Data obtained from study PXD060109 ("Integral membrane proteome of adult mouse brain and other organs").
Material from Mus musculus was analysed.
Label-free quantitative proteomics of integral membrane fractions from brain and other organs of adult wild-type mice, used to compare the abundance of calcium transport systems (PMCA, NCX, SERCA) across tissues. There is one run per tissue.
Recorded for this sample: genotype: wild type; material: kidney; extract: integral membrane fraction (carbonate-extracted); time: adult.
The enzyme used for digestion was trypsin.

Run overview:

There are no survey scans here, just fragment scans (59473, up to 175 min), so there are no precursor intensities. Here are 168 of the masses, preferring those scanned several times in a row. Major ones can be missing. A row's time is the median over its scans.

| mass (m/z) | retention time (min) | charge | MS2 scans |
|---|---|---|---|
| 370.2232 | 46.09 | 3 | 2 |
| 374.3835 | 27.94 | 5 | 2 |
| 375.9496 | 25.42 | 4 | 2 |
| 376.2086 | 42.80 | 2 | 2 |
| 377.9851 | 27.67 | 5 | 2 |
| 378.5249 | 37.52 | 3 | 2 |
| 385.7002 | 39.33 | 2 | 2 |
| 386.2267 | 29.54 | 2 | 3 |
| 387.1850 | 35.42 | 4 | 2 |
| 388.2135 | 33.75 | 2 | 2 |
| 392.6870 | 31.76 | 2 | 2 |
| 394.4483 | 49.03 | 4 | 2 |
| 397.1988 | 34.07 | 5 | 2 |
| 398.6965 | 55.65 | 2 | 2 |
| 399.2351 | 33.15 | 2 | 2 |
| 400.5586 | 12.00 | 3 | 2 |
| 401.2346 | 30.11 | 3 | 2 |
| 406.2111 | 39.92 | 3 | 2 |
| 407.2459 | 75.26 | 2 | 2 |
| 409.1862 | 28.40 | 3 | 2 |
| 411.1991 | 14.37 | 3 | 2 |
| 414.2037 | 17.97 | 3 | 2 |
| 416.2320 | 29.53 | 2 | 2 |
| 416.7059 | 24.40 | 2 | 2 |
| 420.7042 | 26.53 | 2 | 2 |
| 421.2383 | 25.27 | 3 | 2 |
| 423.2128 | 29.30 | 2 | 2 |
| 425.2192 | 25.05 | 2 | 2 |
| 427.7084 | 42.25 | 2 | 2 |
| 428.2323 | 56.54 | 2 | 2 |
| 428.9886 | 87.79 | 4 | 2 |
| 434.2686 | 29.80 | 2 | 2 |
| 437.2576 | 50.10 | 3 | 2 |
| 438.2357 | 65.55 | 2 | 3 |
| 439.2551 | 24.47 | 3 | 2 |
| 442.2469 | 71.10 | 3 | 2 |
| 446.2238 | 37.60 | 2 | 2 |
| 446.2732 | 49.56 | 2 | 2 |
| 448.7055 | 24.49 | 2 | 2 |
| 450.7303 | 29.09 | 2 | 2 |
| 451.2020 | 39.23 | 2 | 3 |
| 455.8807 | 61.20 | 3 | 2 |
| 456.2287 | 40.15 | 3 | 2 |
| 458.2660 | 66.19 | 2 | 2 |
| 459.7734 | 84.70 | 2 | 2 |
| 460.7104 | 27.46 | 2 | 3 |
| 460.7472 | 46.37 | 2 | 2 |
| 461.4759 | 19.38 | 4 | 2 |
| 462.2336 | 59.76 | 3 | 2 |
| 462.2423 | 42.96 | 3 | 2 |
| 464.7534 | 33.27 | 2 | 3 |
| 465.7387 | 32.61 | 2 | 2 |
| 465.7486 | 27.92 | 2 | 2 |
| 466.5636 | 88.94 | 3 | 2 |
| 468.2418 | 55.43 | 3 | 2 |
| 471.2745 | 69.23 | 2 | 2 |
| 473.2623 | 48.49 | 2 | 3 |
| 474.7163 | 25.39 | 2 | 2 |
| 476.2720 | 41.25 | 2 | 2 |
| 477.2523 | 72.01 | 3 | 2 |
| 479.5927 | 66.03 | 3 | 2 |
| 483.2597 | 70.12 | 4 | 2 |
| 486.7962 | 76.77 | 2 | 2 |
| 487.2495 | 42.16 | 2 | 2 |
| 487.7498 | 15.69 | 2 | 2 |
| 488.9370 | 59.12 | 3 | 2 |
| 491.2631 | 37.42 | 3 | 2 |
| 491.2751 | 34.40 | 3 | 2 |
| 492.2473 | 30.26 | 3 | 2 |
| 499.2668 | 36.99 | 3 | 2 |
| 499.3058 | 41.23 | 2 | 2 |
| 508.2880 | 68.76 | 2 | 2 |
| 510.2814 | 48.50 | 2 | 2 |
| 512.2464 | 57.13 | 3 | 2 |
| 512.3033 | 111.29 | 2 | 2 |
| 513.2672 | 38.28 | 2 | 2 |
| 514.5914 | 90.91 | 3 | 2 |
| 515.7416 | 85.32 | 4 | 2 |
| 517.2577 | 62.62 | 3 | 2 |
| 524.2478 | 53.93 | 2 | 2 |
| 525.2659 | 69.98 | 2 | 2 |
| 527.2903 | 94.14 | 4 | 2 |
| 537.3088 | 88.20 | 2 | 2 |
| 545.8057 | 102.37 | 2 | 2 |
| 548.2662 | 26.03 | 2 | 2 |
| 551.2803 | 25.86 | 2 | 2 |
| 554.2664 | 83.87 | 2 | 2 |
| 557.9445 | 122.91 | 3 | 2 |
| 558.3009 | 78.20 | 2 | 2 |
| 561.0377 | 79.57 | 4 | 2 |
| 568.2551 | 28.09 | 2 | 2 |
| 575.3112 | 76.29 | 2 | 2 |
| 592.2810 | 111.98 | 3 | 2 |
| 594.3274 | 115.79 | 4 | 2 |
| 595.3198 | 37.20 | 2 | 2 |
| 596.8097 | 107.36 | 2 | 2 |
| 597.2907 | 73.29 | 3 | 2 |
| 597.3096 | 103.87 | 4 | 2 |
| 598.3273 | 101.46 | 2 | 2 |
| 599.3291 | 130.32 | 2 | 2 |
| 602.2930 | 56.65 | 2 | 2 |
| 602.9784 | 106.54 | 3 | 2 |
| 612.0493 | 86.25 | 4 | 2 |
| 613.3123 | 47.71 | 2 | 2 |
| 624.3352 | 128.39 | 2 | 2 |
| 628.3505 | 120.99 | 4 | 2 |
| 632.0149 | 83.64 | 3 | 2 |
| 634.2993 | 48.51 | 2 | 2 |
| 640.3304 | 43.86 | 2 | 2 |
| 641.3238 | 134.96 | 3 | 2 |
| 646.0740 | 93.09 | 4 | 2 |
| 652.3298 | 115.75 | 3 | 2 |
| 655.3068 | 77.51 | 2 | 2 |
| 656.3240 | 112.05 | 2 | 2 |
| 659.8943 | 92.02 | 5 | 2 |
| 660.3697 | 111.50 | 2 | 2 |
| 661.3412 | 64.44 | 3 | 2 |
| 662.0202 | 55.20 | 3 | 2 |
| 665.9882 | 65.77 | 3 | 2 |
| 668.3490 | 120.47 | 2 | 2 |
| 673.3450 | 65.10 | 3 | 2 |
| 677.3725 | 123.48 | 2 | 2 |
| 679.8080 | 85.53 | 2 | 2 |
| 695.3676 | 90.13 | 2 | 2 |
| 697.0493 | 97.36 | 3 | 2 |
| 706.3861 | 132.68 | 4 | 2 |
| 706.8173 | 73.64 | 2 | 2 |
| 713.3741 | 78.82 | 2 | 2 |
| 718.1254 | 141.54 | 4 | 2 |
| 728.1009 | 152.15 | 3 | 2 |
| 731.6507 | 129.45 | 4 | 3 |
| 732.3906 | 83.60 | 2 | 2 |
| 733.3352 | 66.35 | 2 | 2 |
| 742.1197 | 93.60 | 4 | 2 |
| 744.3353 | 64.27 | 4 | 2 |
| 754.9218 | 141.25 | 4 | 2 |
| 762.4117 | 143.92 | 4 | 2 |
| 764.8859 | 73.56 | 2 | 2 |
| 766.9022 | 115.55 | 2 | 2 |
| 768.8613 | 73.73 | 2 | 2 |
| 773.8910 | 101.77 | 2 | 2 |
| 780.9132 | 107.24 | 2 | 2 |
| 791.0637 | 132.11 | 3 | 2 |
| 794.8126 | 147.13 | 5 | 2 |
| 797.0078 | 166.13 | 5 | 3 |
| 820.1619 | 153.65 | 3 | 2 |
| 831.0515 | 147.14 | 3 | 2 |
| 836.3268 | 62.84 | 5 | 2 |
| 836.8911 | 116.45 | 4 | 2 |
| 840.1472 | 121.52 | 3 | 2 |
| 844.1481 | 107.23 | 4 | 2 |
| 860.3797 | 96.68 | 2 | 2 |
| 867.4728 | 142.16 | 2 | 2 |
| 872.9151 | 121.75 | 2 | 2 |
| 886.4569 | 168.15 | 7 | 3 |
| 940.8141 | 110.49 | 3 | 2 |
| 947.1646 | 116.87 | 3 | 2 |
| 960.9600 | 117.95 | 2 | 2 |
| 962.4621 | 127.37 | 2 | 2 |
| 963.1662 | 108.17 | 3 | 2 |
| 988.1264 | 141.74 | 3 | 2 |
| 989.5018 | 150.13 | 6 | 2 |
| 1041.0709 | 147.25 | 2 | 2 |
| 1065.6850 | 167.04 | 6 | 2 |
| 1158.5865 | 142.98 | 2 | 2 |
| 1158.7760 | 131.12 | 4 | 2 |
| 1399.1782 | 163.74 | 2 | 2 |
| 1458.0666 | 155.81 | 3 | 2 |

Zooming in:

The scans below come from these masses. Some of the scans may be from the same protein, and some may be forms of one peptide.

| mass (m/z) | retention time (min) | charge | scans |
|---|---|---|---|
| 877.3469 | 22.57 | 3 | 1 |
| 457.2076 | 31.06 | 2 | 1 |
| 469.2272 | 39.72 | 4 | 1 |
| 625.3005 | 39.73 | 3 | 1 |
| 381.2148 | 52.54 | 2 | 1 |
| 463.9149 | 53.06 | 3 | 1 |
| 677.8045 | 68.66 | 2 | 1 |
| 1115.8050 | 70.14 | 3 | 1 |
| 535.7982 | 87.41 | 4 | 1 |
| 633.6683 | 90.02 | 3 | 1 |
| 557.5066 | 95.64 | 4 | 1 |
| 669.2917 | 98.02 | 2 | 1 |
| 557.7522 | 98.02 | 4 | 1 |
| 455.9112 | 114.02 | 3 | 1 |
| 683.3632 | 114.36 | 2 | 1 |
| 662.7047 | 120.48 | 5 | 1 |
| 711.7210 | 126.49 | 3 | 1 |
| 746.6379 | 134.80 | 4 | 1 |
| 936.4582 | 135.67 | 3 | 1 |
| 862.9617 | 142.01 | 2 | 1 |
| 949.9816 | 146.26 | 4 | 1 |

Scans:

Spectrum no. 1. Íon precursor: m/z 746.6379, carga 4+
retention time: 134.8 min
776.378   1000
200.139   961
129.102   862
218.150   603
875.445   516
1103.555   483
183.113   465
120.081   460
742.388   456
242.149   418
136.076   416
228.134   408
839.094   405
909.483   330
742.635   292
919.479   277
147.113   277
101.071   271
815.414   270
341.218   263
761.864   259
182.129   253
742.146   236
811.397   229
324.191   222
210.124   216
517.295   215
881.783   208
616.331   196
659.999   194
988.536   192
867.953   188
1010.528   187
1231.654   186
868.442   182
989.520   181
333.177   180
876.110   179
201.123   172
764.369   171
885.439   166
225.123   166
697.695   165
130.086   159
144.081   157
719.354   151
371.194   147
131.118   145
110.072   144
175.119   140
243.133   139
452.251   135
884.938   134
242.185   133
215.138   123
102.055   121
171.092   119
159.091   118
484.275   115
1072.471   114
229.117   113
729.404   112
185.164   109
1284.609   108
First choice: QVLQAGC[Carbamidomethyl]SRPWQEVLKDLVGSDALDAK (almost certain, 99%)
Protein: Angiotensin-converting enzyme (Ace, P09470)
Peaks accounted for: {"101.071": "a1", "102.055": "imm(E)", "129.102": "y1-H2O", "130.086": "y1-NH3", "147.113": "y1", "159.091": "imm(W)", "200.139": "a2", "201.123": "y2-NH3", "210.124": "b2-H2O", "218.150": "y2", "228.134": "b2", "229.117": "internal-EV", "242.149": "internal-LQ", "242.185": "internal-LK", "324.191": "b3-NH3", "333.177": "y3", "341.218": "b3", "371.194": "internal-ALDA", "452.251": "b4-NH3", "517.295": "y5", "616.331": "y12++", "719.354": "y7", "742.388": "parent-NH3++++", "742.635": "parent-NH3++++ isotope", "761.864": "b13-H2O++", "776.378": "y8", "811.397": "b14-H2O++", "815.414": "y22+++", "839.094": "y23+++", "868.442": "b15-NH3++", "875.445": "y9", "881.783": "y24+++", "919.479": "y25+++", "988.536": "y10", "1103.555": "y11", "1231.654": "y12"}

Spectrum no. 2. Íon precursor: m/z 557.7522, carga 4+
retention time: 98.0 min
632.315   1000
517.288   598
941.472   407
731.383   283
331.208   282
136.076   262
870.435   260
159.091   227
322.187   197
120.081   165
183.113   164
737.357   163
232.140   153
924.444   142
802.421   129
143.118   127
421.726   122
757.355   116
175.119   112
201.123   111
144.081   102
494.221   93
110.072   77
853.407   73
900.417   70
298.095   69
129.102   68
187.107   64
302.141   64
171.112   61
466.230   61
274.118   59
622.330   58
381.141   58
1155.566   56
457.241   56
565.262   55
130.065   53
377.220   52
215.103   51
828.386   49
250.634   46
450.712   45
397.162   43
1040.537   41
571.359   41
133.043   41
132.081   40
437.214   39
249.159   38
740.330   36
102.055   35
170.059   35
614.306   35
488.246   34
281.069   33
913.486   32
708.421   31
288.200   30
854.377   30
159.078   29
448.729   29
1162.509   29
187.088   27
First choice: EVVC[Carbamidomethyl]HPSAWDFYN[Deamidated]GKDFR (highly likely, 90%)
Protein: Angiotensin-converting enzyme (Ace, P09470)
Peaks accounted for: {"102.055": "a1", "110.072": "imm(H)", "120.081": "imm(F)", "133.043": "imm(C(cam))", "136.076": "imm(Y)", "159.091": "imm(W)", "175.119": "y1", "201.123": "a2", "322.187": "y2", "397.162": "internal-VC[Carbamidomethyl]H", "437.214": "y3", "450.712": "y7++", "494.221": "internal-VC[Carbamidomethyl]HP", "622.330": "y5", "737.357": "y6", "900.417": "y7", "1162.509": "y9"}

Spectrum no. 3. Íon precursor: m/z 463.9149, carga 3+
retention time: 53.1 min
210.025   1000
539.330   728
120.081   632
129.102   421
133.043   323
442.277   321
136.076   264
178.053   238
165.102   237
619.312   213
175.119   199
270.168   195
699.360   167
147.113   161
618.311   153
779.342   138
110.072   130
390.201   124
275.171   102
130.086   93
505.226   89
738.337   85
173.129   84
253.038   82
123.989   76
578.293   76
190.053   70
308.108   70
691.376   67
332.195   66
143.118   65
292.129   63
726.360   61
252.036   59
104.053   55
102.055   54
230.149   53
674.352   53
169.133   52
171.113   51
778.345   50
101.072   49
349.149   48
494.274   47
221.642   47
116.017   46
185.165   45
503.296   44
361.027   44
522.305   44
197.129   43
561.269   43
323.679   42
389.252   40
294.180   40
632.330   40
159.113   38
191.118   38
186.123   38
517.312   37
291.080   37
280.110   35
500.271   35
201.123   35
First choice: TKYQGIC[Carbamidomethyl]PPVAR (almost certain, 99%)
Protein: Angiotensin-converting enzyme (Ace, P09470)
Peaks accounted for: {"101.072": "imm(Q)", "133.043": "imm(C(cam))", "136.076": "imm(Y)", "175.119": "y1", "221.642": "y4++", "230.149": "b2", "270.168": "y5++", "294.180": "internal-PPV", "349.149": "internal-YQG", "442.277": "y4", "522.305": "y5-NH3", "539.330": "y5", "561.269": "b5-NH3", "578.293": "b5", "674.352": "b6-NH3", "691.376": "b6", "699.360": "y6"}

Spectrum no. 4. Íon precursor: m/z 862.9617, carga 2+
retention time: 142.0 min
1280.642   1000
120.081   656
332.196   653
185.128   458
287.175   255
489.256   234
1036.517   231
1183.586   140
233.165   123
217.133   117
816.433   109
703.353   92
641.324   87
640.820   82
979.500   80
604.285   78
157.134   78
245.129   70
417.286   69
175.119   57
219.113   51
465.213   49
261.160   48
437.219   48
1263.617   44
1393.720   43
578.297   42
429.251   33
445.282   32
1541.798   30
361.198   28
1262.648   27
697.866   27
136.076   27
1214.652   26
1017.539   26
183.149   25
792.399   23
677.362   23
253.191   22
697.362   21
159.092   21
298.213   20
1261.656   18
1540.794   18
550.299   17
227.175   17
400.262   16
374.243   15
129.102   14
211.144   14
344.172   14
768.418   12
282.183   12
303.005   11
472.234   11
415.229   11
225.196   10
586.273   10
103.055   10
First choice: IAFLPFGYLVDQWR (almost certain, 99%)
Protein: Angiotensin-converting enzyme (Ace, P09470)
Peaks accounted for: {"120.081": "imm(F)", "136.076": "imm(Y)", "157.134": "a2", "159.092": "imm(W)", "175.119": "y1", "183.149": "internal-LP-CO", "185.128": "b2", "211.144": "internal-LP", "217.133": "internal-PF-CO", "219.113": "internal-AF", "233.165": "internal-FL-CO", "245.129": "internal-PF", "261.160": "internal-FL", "332.196": "b3", "344.172": "y2-NH3", "361.198": "y2", "417.286": "a4", "429.251": "internal-AFLP", "445.282": "b4", "465.213": "internal-PFGY", "472.234": "y3-NH3", "489.256": "y3", "578.297": "internal-PFGYL", "586.273": "y4-H2O", "604.285": "y4", "640.820": "y10++", "641.324": "y10++ isotope", "677.362": "internal-PFGYLV", "697.362": "y11++", "697.866": "y11++ isotope", "703.353": "y5", "816.433": "y6", "979.500": "y7", "1036.517": "y8", "1183.586": "y9", "1263.617": "y10-NH3", "1280.642": "y10", "1393.720": "y11", "1540.794": "y12", "1541.798": "y12 isotope"}

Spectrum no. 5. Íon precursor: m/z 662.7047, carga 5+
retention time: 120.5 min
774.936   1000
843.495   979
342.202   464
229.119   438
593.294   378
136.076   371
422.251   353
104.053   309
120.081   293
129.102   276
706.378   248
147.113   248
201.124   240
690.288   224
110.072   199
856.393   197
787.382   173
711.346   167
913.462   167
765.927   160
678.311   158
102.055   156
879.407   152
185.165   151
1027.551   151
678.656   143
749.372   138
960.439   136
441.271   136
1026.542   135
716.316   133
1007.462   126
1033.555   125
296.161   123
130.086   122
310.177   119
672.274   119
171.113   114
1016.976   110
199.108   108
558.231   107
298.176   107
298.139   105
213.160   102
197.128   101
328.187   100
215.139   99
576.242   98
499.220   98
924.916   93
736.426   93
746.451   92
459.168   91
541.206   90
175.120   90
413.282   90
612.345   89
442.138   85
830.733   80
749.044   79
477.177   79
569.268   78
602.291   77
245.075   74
First choice: QC[Carbamidomethyl]TSVNMEDLVIAHHEMGHIQYFMQYK (almost certain, 99%)
Protein: Angiotensin-converting enzyme (Ace, P09470)
Peaks accounted for: {"102.055": "imm(E)", "104.053": "imm(M)", "110.072": "imm(H)", "120.081": "imm(F)", "129.102": "y1-H2O", "130.086": "y1-NH3", "136.076": "imm(Y)", "147.113": "y1", "310.177": "y2", "328.187": "internal-DLV", "441.271": "internal-DLVI", "459.168": "b4-H2O", "477.177": "b4", "558.231": "b5-H2O", "569.268": "y4", "576.242": "b5", "672.274": "b6-H2O", "678.311": "y16+++", "690.288": "b6", "711.346": "y17+++", "749.044": "y18+++", "749.372": "y18+++ isotope", "787.382": "y19+++", "856.393": "y13++", "879.407": "y6", "924.916": "y14++", "960.439": "y15++", "1007.462": "y7", "1016.976": "y16++"}

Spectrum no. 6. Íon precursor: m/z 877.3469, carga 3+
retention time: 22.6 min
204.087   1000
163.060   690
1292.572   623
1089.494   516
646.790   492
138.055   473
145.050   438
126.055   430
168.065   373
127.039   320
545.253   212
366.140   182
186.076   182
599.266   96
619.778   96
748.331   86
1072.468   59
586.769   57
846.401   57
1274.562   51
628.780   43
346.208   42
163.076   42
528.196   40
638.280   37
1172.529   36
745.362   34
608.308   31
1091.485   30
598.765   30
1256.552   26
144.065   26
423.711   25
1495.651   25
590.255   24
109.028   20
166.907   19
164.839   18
First choice: N[Glycan:HexNAc2Hex7]ETHFDAGAK (highly likely, 90%)
Protein: Angiotensin-converting enzyme (Ace, P09470)
Peaks accounted for: {"138.055": "HexNAc fragment oxonium", "144.065": "HexNAc fragment oxonium", "168.065": "HexNAc-2H2O oxonium", "186.076": "HexNAc-H2O oxonium", "204.087": "HexNAc oxonium", "346.208": "y4", "366.140": "HexHexNAc oxonium", "423.711": "y8++", "528.196": "Hex2HexNAc oxonium", "545.253": "Y0++", "608.308": "y6", "646.790": "Y1++", "745.362": "y7", "748.331": "Y2++", "846.401": "y8", "1089.494": "Y0", "1292.572": "Y1", "1495.651": "Y2"}

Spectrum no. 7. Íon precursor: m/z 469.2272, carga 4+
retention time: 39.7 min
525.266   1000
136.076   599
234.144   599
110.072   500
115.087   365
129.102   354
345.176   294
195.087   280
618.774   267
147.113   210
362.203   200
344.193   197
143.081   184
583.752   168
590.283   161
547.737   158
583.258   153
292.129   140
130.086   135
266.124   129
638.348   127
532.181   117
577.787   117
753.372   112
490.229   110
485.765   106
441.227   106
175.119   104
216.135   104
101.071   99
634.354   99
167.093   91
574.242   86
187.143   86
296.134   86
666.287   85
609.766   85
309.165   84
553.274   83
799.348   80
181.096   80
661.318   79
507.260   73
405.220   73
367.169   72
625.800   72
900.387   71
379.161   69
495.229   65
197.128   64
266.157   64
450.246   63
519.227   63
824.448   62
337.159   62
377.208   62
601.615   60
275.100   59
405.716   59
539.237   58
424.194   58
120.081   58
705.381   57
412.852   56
First choice: AAGHTGPLHKC[Trioxidation]DIYQSK (highly likely, 85%); none of these (less likely, 15%)
Protein: Angiotensin-converting enzyme (Ace, P09470)
Peaks accounted for: {"101.071": "imm(Q)", "110.072": "imm(H)", "115.087": "a2", "129.102": "y1-H2O", "130.086": "y1-NH3", "136.076": "imm(Y)", "143.081": "b2", "147.113": "y1", "167.093": "internal-GH-CO", "195.087": "internal-GH", "216.135": "y2-H2O", "234.144": "y2", "266.124": "internal-AGH", "292.129": "internal-YQ", "296.134": "internal-GHT", "309.165": "a4", "337.159": "b4", "344.193": "y3-H2O", "345.176": "y3-NH3", "362.203": "y3", "367.169": "internal-AGHT", "379.161": "internal-YQS", "412.852": "b12+++", "485.765": "b10++", "495.229": "b6", "507.260": "y4-H2O", "525.266": "y4", "532.181": "internal-HKC[Trioxidation]D", "601.615": "y16+++", "609.766": "b12-H2O++", "618.774": "b12++", "638.348": "y5", "753.372": "y6"}

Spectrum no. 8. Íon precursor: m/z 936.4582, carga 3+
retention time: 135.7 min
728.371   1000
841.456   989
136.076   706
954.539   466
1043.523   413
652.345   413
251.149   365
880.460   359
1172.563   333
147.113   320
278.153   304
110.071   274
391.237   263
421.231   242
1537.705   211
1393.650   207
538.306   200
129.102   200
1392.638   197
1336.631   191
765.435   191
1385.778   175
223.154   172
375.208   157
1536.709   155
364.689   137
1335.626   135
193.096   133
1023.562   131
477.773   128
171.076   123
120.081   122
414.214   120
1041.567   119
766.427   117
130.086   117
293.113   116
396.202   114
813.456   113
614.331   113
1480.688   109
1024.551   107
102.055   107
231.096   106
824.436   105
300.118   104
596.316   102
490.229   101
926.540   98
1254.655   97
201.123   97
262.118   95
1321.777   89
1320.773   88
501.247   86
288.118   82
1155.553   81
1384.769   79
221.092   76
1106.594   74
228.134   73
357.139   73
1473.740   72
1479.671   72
First choice: HLYSLNLLSTEGSGYEYDINFLMK (almost certain, 99%)
Protein: Angiotensin-converting enzyme (Ace, P09470)
Peaks accounted for: {"102.055": "imm(E)", "110.071": "imm(H)", "120.081": "imm(F)", "129.102": "y1-H2O", "130.086": "y1-NH3", "136.076": "imm(Y)", "147.113": "y1", "193.096": "internal-GY-CO", "201.123": "internal-SL", "221.092": "internal-GY", "223.154": "a2", "228.134": "internal-LN", "231.096": "internal-TE", "251.149": "b2", "262.118": "internal-NF", "278.153": "y2", "288.118": "internal-TEG", "293.113": "internal-YE", "364.689": "b6++", "391.237": "y3", "396.202": "b3-H2O", "414.214": "b3", "421.231": "b7++", "477.773": "b8++", "490.229": "internal-DINF", "501.247": "b4", "538.306": "y4", "596.316": "b5-H2O", "614.331": "b5", "652.345": "y5", "728.371": "b6", "765.435": "y6", "813.456": "a7", "824.436": "b7-NH3", "841.456": "b7", "880.460": "y7", "926.540": "a8", "954.539": "b8", "1023.562": "b9-H2O", "1024.551": "b9-NH3", "1041.567": "b9", "1043.523": "y8", "1172.563": "y9", "1335.626": "y10", "1336.631": "y10 isotope", "1392.638": "y11", "1393.650": "y11 isotope", "1479.671": "y12", "1536.709": "y13", "1537.705": "y13 isotope"}

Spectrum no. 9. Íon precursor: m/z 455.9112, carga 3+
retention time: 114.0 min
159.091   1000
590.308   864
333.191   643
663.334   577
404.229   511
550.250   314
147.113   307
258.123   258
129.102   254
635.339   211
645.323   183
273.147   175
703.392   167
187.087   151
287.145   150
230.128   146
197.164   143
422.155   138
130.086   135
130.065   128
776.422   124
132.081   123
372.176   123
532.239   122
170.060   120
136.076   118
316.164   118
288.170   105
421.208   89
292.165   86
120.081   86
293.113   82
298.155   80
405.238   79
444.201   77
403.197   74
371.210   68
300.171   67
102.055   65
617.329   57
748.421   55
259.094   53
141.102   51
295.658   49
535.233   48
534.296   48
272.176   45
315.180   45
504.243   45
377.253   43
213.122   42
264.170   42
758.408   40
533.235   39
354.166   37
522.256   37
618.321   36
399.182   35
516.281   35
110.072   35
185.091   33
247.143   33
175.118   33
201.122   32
First choice: KYEELLWAWK (almost certain, 99%)
Protein: Angiotensin-converting enzyme (Ace, P09470)
Peaks accounted for: {"102.055": "imm(E)", "129.102": "y1-H2O", "130.086": "y1-NH3", "136.076": "imm(Y)", "147.113": "y1", "159.091": "imm(W)", "230.128": "internal-WA-CO", "258.123": "internal-WA", "259.094": "internal-EE", "264.170": "a2", "272.176": "internal-LW-CO", "287.145": "y4-NH3++", "292.165": "b2", "293.113": "internal-YE", "295.658": "y4++", "300.171": "internal-LW", "315.180": "y2-H2O", "316.164": "y2-NH3", "333.191": "y2", "354.166": "internal-EEL-H2O", "371.210": "internal-LWA", "372.176": "internal-EEL", "403.197": "b3-H2O", "404.229": "y3", "421.208": "b3", "422.155": "internal-YEE", "444.201": "internal-WAW", "522.256": "a4", "532.239": "b4-H2O", "550.250": "b4", "590.308": "y4", "635.339": "a5", "645.323": "b5-H2O", "663.334": "b5", "703.392": "y5", "748.421": "a6", "758.408": "b6-H2O", "776.422": "b6"}

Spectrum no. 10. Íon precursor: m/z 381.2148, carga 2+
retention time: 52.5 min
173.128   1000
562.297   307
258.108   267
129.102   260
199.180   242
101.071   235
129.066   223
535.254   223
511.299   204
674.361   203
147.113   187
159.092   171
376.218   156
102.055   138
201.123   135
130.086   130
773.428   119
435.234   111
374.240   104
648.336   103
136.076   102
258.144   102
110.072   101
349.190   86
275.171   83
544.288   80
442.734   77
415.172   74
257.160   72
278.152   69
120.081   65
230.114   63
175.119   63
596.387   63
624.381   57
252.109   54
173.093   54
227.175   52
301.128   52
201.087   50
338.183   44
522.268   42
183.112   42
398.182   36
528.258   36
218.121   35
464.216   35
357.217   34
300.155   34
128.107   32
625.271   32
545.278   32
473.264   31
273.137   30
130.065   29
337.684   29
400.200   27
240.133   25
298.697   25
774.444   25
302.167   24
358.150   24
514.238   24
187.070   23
First choice: LLADAMK (almost certain, 99%)
Protein: Angiotensin-converting enzyme (Ace, P09470)
Peaks accounted for: {"129.102": "y1-H2O", "130.086": "y1-NH3", "147.113": "y1", "199.180": "a2", "227.175": "b2", "278.152": "y2", "349.190": "y3", "464.216": "y4", "535.254": "y5", "648.336": "y6"}

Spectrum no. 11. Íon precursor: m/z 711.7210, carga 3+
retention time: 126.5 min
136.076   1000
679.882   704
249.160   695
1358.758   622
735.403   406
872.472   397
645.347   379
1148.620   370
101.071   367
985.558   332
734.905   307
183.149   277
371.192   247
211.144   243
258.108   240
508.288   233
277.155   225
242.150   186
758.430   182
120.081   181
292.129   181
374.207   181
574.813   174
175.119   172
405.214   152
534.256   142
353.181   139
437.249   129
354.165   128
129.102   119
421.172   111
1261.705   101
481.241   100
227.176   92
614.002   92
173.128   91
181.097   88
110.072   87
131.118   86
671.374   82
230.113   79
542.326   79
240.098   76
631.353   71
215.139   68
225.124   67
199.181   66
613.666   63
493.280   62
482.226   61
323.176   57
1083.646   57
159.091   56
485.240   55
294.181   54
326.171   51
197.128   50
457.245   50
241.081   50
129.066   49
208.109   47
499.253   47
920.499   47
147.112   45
First choice: LYQELQPLYLNLHAYVR (almost certain, 99%)
Protein: Angiotensin-converting enzyme (Ace, P09470)
Peaks accounted for: {"101.071": "imm(Q)", "110.072": "imm(H)", "136.076": "imm(Y)", "175.119": "y1", "183.149": "internal-PL-CO", "211.144": "internal-PL", "230.113": "internal-QE-CO", "240.098": "internal-QE-H2O", "242.150": "internal-LQ", "249.160": "a2", "258.108": "internal-QE", "277.155": "b2", "292.129": "internal-YQ", "323.176": "y5++", "353.181": "internal-QEL-H2O", "371.192": "internal-QEL", "374.207": "internal-PLY", "405.214": "b3", "421.172": "internal-YQE", "437.249": "y3", "493.280": "y8++", "499.253": "internal-QELQ", "508.288": "y4", "534.256": "b4", "574.813": "y9++", "631.353": "y10++", "645.347": "y5", "671.374": "y11-NH3++", "679.882": "y11++", "735.403": "y12-NH3++", "758.430": "y6", "872.472": "y7", "920.499": "y15-NH3++", "985.558": "y8", "1358.758": "y11"}

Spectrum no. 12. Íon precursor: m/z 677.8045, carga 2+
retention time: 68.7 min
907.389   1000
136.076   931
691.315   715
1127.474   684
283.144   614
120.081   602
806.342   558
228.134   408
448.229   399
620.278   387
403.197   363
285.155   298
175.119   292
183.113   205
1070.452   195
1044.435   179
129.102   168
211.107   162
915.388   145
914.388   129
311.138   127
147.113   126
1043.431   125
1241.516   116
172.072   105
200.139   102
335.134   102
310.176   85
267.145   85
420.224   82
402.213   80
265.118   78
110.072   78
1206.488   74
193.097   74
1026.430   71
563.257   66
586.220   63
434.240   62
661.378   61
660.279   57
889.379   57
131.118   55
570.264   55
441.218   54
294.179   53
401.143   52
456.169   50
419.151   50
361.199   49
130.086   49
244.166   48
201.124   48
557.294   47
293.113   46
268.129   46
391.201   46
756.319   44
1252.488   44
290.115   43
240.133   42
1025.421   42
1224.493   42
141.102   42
First choice: LNGYTDAGDSWR (almost certain, 99%)
Protein: Angiotensin-converting enzyme (Ace, P09470)
Peaks accounted for: {"136.076": "imm(Y)", "172.072": "internal-NG", "175.119": "y1", "200.139": "a2", "211.107": "b2-NH3", "228.134": "b2", "265.118": "internal-YT", "267.145": "b3-H2O", "268.129": "b3-NH3", "285.155": "b3", "335.134": "internal-NGY", "361.199": "y2", "448.229": "y3", "563.257": "y4", "620.278": "y5", "691.315": "y6", "806.342": "y7", "1070.452": "y9", "1127.474": "y10", "1224.493": "y11-NH3", "1241.516": "y11"}

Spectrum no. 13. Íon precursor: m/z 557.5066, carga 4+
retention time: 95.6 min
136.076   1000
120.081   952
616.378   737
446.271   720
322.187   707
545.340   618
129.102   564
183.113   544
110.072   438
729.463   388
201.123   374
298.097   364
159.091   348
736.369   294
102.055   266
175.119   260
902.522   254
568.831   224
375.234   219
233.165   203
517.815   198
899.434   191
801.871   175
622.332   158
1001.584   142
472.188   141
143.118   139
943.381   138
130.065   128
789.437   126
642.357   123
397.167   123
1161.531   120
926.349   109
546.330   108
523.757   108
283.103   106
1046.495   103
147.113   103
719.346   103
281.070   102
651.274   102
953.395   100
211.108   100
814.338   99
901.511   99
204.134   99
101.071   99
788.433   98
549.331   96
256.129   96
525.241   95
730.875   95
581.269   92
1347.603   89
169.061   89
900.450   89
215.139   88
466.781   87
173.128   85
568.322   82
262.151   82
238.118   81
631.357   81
Relative to scan 2, the neutral mass is about 0.98 Da lighter. Shared peaks include scan 2's y1, y2 and y5. Shifted by that mass: scan 2's y6 to 736.369, y7 to 899.434, y9 to 1161.531.
First choice: EVVC[Carbamidomethyl]HPSAWDFYNGKDFR (almost certain, 99%)
Protein: Angiotensin-converting enzyme (Ace, P09470)
Peaks accounted for: {"102.055": "a1", "110.072": "imm(H)", "120.081": "imm(F)", "136.076": "imm(Y)", "159.091": "imm(W)", "175.119": "y1", "201.123": "a2", "211.108": "b2-H2O", "238.118": "internal-PSA-H2O", "256.129": "internal-PSA", "298.097": "internal-C[Carbamidomethyl]H", "322.187": "y2", "397.167": "internal-VC[Carbamidomethyl]H", "523.757": "y8++", "525.241": "y17++++", "581.269": "y9++", "622.332": "y5", "719.346": "y6-NH3", "736.369": "y6", "801.871": "y13++", "899.434": "y7", "1046.495": "y8", "1161.531": "y9", "1347.603": "y10"}
Probably co-isolated: YSQTGNYELAVALSR/3 at m/z 557.95, with y2 262.151, y3 375.234, y4 446.271, y5 545.340, y6 616.378, b6 651.274, y7 729.463, b7 814.338, b8 943.381

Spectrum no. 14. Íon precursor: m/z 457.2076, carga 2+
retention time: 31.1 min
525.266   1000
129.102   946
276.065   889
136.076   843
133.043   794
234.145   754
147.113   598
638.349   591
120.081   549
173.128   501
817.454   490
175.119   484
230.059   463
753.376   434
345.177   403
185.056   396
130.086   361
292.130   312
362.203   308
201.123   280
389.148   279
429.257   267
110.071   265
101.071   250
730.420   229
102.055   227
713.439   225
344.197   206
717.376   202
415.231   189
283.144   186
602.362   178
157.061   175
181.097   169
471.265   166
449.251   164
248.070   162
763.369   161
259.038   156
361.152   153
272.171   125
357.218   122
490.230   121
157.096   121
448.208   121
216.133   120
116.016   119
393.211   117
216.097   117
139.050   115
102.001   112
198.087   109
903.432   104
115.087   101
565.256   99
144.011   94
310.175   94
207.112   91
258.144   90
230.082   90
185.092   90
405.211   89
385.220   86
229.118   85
Compared with scan 7, this peptide measures about 960.48 Da lighter. Shared peaks include scan 7's y1, y2, y3, y4, y5 and y6.
First choice: C[Carbamidomethyl]DIYQSK (almost certain, 99%)
Protein: Angiotensin-converting enzyme (Ace, P09470)
Peaks accounted for: {"101.071": "imm(Q)", "129.102": "y1-H2O", "130.086": "y1-NH3", "133.043": "a1", "136.076": "imm(Y)", "147.113": "y1", "198.087": "internal-QS-H2O", "201.123": "internal-DI-CO", "216.097": "internal-QS", "216.133": "y2-H2O", "229.118": "internal-DI", "234.145": "y2", "248.070": "a2", "276.065": "b2", "292.130": "internal-YQ", "345.177": "y3-NH3", "361.152": "a3", "362.203": "y3", "389.148": "b3", "405.211": "internal-IYQ", "525.266": "y4", "638.349": "y5", "753.376": "y6"}

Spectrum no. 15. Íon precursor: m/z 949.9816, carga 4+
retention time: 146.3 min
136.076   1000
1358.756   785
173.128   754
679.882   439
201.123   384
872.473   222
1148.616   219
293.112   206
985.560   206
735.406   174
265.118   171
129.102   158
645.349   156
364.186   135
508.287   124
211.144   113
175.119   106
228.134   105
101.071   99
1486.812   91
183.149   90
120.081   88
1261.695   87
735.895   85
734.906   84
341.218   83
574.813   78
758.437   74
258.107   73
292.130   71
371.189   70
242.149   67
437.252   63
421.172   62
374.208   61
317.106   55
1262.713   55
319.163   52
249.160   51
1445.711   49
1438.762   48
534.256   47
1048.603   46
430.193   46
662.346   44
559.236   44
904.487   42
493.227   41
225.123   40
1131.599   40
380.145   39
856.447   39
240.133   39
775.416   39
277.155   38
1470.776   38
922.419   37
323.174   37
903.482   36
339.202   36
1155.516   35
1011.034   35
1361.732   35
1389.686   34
Relative to scan 11, the neutral mass is about 1663.76 Da heavier. Shared peaks include scan 11's y5, y5++, y6, y7, y8, y9++, y11 and y11++.
First choice: SLYESDNLEQDLEKLYQELQPLYLNLHAYVR (almost certain, 99%)
Protein: Angiotensin-converting enzyme (Ace, P09470)
Peaks accounted for: {"101.071": "imm(Q)", "136.076": "imm(Y)", "173.128": "a2", "175.119": "y1", "183.149": "internal-PL-CO", "201.123": "b2", "211.144": "internal-PL", "228.134": "internal-NL", "242.149": "internal-LQ", "249.160": "internal-LY-CO", "258.107": "internal-EQ", "265.118": "internal-YE-CO", "277.155": "internal-LY", "292.130": "internal-YQ", "293.112": "internal-YE", "317.106": "internal-SDN", "323.174": "y5++", "339.202": "internal-LQP", "341.218": "internal-LNL", "364.186": "b3", "371.189": "internal-LEQ", "374.208": "internal-PLY", "380.145": "internal-YES", "421.172": "internal-YQE", "430.193": "internal-SDNL", "437.252": "y3", "493.227": "b4", "508.287": "y4", "534.256": "internal-LYQE", "574.813": "y9++", "645.349": "y5", "679.882": "y11++", "735.406": "y12-NH3++", "758.437": "y6", "872.473": "y7", "922.419": "b8", "985.560": "y8", "1131.599": "y9-NH3", "1148.616": "y9", "1261.695": "y10", "1358.756": "y11", "1486.812": "y12"}

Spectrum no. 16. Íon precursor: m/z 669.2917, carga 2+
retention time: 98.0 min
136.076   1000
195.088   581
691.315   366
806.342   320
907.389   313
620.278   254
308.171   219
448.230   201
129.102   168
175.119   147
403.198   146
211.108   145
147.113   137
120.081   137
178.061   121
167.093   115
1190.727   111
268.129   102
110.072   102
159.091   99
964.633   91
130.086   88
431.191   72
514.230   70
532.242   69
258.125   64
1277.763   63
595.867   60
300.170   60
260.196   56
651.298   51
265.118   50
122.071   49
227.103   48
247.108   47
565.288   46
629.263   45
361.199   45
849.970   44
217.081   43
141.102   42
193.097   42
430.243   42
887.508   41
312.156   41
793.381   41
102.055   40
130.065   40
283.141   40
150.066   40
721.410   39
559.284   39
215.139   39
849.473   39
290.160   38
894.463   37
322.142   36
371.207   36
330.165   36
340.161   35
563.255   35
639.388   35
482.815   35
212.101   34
Against scan 12, the neutral mass is about 17.03 Da lighter. Shared peaks include scan 12's y1, y2, y3, y4, y5, y6 and y7. Shifted by that mass: that scan's b2 to 211.108, b3 to 268.129.
First choice: LN[Ammonia-loss]GYTDAGDSWR (more likely than not, 75%); none of these (less likely, 25%)
Protein: Angiotensin-converting enzyme (Ace, P09470), if the peptide is right
Peaks accounted for: {"136.076": "imm(Y)", "159.091": "imm(W)", "175.119": "y1", "193.097": "b2-H2O", "211.108": "b2", "217.081": "internal-TD", "247.108": "internal-YT-H2O", "265.118": "internal-YT", "268.129": "b3", "322.142": "internal-GYT", "361.199": "y2", "403.198": "a4", "431.191": "b4", "448.230": "y3", "514.230": "b5-H2O", "532.242": "b5", "563.255": "y4", "620.278": "y5", "691.315": "y6", "806.342": "y7", "907.389": "y8"}

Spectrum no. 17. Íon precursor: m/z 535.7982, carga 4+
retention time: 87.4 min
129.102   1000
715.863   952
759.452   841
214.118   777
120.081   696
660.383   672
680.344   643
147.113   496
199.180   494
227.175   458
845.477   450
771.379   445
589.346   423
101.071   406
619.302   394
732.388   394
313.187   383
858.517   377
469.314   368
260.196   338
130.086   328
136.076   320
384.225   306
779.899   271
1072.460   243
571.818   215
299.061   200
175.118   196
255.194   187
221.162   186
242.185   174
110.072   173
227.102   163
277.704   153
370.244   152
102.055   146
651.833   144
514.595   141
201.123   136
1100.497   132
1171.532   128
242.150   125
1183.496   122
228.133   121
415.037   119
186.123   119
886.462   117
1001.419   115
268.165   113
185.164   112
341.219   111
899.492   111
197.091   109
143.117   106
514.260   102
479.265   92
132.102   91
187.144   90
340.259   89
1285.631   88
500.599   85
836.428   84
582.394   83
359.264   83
First choice: LKQVLQAGC[Carbamidomethyl]SRPWQEVLK (almost certain, 99%)
Protein: Angiotensin-converting enzyme (Ace, P09470)
Peaks accounted for: {"101.071": "imm(Q)", "102.055": "imm(E)", "129.102": "y1-H2O", "130.086": "y1-NH3", "147.113": "y1", "242.185": "b2", "260.196": "y2", "313.187": "internal-LQA", "341.219": "internal-QVL", "359.264": "y3", "370.244": "b3", "469.314": "b4", "571.818": "y9++", "582.394": "b5", "651.833": "y10++", "680.344": "y11++", "715.863": "y12++", "771.379": "y13-NH3++", "779.899": "y13++", "836.428": "y14++", "899.492": "y7", "1285.631": "y10-NH3"}

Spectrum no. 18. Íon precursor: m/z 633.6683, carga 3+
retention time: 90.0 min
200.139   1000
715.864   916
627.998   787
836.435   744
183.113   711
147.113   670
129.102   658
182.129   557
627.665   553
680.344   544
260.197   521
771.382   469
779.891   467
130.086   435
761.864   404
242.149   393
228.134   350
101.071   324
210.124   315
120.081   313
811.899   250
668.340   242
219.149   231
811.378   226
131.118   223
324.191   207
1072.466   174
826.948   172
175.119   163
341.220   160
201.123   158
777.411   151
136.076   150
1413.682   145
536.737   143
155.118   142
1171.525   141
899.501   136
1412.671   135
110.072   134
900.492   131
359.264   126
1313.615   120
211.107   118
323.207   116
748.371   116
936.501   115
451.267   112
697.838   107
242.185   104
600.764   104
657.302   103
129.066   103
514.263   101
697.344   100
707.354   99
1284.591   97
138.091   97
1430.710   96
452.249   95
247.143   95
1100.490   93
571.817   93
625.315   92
Compared with scan 17, the neutral mass is about 241.18 Da lighter. The peaks in common include that scan's y2, y3, y7, y9++, y11++, y12++, y13++ and y14++. Shifted by that mass: that scan's b4 to 228.134 (b2 here), b5 to 341.220 (b3 here).
First choice: QVLQAGC[Carbamidomethyl]SRPWQEVLK (almost certain, 99%)
Protein: Angiotensin-converting enzyme (Ace, P09470)
Peaks accounted for: {"101.071": "a1", "129.066": "internal-AG", "129.102": "y1-H2O", "130.086": "y1-NH3", "147.113": "y1", "200.139": "a2", "210.124": "b2-H2O", "211.107": "b2-NH3", "228.134": "b2", "242.149": "internal-LQ", "242.185": "y2-H2O", "260.197": "y2", "323.207": "b3-H2O", "324.191": "b3-NH3", "341.220": "b3", "359.264": "y3", "451.267": "b4-H2O", "452.249": "b4-NH3", "571.817": "y9++", "627.665": "parent-H2O+++", "627.998": "parent-NH3+++", "680.344": "y11++", "697.344": "b12-H2O++", "697.838": "b12-NH3++", "707.354": "y12-NH3++", "715.864": "y12++", "761.864": "b13-H2O++", "771.382": "y13-NH3++", "779.891": "y13++", "811.899": "b14-NH3++", "836.435": "y14++", "899.501": "y7", "1413.682": "y12-NH3", "1430.710": "y12"}

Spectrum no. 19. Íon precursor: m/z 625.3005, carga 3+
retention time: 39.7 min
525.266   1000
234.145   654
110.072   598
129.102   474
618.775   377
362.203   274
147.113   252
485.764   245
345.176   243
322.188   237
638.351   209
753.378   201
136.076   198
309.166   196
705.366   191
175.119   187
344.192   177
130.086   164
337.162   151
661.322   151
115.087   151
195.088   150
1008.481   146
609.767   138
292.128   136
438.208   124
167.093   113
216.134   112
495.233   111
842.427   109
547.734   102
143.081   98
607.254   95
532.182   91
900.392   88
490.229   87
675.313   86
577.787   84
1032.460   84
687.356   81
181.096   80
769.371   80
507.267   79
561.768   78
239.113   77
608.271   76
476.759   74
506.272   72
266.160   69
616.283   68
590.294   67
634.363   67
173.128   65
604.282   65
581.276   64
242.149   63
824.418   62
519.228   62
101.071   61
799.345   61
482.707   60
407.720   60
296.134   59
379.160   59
The same neutral mass as scan 7, in a different charge state and at about the same time. Recurring here: scan 7's b10++, b12++, y1, y2, y3, y4, y5 and y6.
First choice: AAGHTGPLHKC[Trioxidation]DIYQSK (highly likely, 90%)
Protein: Angiotensin-converting enzyme (Ace, P09470)
Peaks accounted for: {"101.071": "imm(Q)", "110.072": "imm(H)", "115.087": "a2", "129.102": "y1-H2O", "130.086": "y1-NH3", "136.076": "imm(Y)", "143.081": "b2", "147.113": "y1", "167.093": "internal-GH-CO", "195.088": "internal-GH", "216.134": "y2-H2O", "234.145": "y2", "239.113": "b6-H2O++", "266.160": "internal-HK", "292.128": "internal-YQ", "296.134": "internal-GHT", "309.166": "a4", "337.162": "b4", "344.192": "y3-H2O", "345.176": "y3-NH3", "362.203": "y3", "379.160": "internal-YQS", "438.208": "b5", "476.759": "b10-H2O++", "485.764": "b10++", "495.233": "b6", "525.266": "y4", "532.182": "internal-HKC[Trioxidation]D", "609.767": "b12-H2O++", "618.775": "b12++", "638.351": "y5", "675.313": "b13++", "687.356": "b8-H2O", "705.366": "b8", "753.378": "y6", "769.371": "y13++", "824.418": "b9-H2O", "842.427": "b9", "1032.460": "y8"}

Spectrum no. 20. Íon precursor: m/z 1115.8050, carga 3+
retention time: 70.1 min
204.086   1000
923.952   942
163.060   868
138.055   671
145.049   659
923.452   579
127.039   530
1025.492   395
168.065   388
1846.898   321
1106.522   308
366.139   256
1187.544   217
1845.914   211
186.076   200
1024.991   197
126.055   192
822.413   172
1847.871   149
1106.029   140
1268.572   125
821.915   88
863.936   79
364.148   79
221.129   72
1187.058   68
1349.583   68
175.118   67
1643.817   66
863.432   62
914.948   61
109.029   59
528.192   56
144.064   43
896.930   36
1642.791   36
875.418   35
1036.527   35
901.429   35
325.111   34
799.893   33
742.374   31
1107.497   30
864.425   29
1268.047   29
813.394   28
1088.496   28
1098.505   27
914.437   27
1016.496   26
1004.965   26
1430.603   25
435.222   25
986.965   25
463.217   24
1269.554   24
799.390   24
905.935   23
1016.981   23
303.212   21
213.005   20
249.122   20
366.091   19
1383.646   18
First choice: TFDVSNFQN[Glycan:HexNAc2Hex8]SSIKR (highly likely, 90%)
Protein: Angiotensin-converting enzyme (Ace, P09470)
Peaks accounted for: {"138.055": "HexNAc fragment oxonium", "144.064": "HexNAc fragment oxonium", "168.065": "HexNAc-2H2O oxonium", "175.118": "y1", "186.076": "HexNAc-H2O oxonium", "204.086": "HexNAc oxonium", "221.129": "a2", "249.122": "b2", "303.212": "y2", "364.148": "b3", "366.139": "HexHexNAc oxonium", "435.222": "a4", "463.217": "b4", "528.192": "Hex2HexNAc oxonium", "821.915": "Y0++", "822.413": "Y0++ isotope", "923.452": "Y1++", "923.952": "Y1++ isotope", "1024.991": "Y2++", "1025.492": "Y2++ isotope"}

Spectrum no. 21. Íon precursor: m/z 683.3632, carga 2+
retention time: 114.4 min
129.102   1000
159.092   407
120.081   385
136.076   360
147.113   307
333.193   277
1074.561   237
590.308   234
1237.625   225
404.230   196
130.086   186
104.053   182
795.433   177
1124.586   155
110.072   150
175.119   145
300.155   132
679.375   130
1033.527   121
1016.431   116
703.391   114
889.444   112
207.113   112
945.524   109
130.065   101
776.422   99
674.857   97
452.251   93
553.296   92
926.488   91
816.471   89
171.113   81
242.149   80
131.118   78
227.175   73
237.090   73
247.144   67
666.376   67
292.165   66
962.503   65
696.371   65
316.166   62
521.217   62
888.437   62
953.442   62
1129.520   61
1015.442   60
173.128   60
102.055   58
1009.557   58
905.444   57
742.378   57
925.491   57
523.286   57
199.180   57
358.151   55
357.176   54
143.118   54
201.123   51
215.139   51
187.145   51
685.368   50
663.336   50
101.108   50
Same neutral mass as scan 9, at another charge and at about the same time. Shared peaks include that scan's b2, b5, b6, y1, y2, y3, y4 and y5.
First choice: KYEELLWAWK (almost certain, 99%)
Protein: Angiotensin-converting enzyme (Ace, P09470)
Peaks accounted for: {"101.108": "a1", "102.055": "imm(E)", "129.102": "y1-H2O", "130.086": "y1-NH3", "136.076": "imm(Y)", "147.113": "y1", "159.092": "imm(W)", "199.180": "internal-LL-CO", "227.175": "internal-LL", "292.165": "b2", "316.166": "y2-NH3", "333.193": "y2", "404.230": "y3", "590.308": "y4", "663.336": "b5", "674.857": "parent-NH3++", "703.391": "y5", "776.422": "b6", "816.471": "y6", "945.524": "y7", "962.503": "b7", "1033.527": "b8", "1074.561": "y8", "1237.625": "y9"}

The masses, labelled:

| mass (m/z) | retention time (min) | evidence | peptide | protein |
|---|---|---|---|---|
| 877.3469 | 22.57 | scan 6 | N[Glycan:HexNAc2Hex7]ETHFDAGAK | Ace |
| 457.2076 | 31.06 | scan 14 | C[Carbamidomethyl]DIYQSK | Ace |
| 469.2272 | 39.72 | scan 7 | AAGHTGPLHKC[Trioxidation]DIYQSK | Ace |
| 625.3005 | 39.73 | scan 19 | AAGHTGPLHKC[Trioxidation]DIYQSK | Ace |
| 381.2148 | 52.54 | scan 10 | LLADAMK | Ace |
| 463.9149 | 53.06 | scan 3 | TKYQGIC[Carbamidomethyl]PPVAR | Ace |
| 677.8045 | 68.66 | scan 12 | LNGYTDAGDSWR | Ace |
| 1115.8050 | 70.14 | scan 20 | TFDVSNFQN[Glycan:HexNAc2Hex8]SSIKR | Ace |
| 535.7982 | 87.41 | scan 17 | LKQVLQAGC[Carbamidomethyl]SRPWQEVLK | Ace |
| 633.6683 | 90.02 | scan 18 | QVLQAGC[Carbamidomethyl]SRPWQEVLK | Ace |
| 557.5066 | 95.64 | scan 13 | EVVC[Carbamidomethyl]HPSAWDFYNGKDFR | Ace |
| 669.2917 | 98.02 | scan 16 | LN[Ammonia-loss]GYTDAGDSWR (uncertain) | Ace, if the peptide is right |
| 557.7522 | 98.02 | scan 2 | EVVC[Carbamidomethyl]HPSAWDFYN[Deamidated]GKDFR | Ace |
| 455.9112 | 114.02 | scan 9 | KYEELLWAWK | Ace |
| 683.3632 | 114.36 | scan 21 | KYEELLWAWK | Ace |
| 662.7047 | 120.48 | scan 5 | QC[Carbamidomethyl]TSVNMEDLVIAHHEMGHIQYFMQYK | Ace |
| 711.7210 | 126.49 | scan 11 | LYQELQPLYLNLHAYVR | Ace |
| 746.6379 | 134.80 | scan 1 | QVLQAGC[Carbamidomethyl]SRPWQEVLKDLVGSDALDAK | Ace |
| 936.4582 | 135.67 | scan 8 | HLYSLNLLSTEGSGYEYDINFLMK | Ace |
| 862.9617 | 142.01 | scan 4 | IAFLPFGYLVDQWR | Ace |
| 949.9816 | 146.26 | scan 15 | SLYESDNLEQDLEKLYQELQPLYLNLHAYVR | Ace |

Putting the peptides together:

- Scans 1, 2, 3, 4, 5, 6, 7, 8, 9, 10, 11, 12, 13, 14, 15, 17, 18, 19, 20 and 21: 17 peptides of Angiotensin-converting enzyme (Ace, P09470). These scans cover residues 467-480, 502-523, 574-602, 711-724, 784-793, 820-862, 959-976, 979-1005, 1036-1059, 1150-1166 and 1171-1177 of its 1312 residues. Scan 16 may belong here too.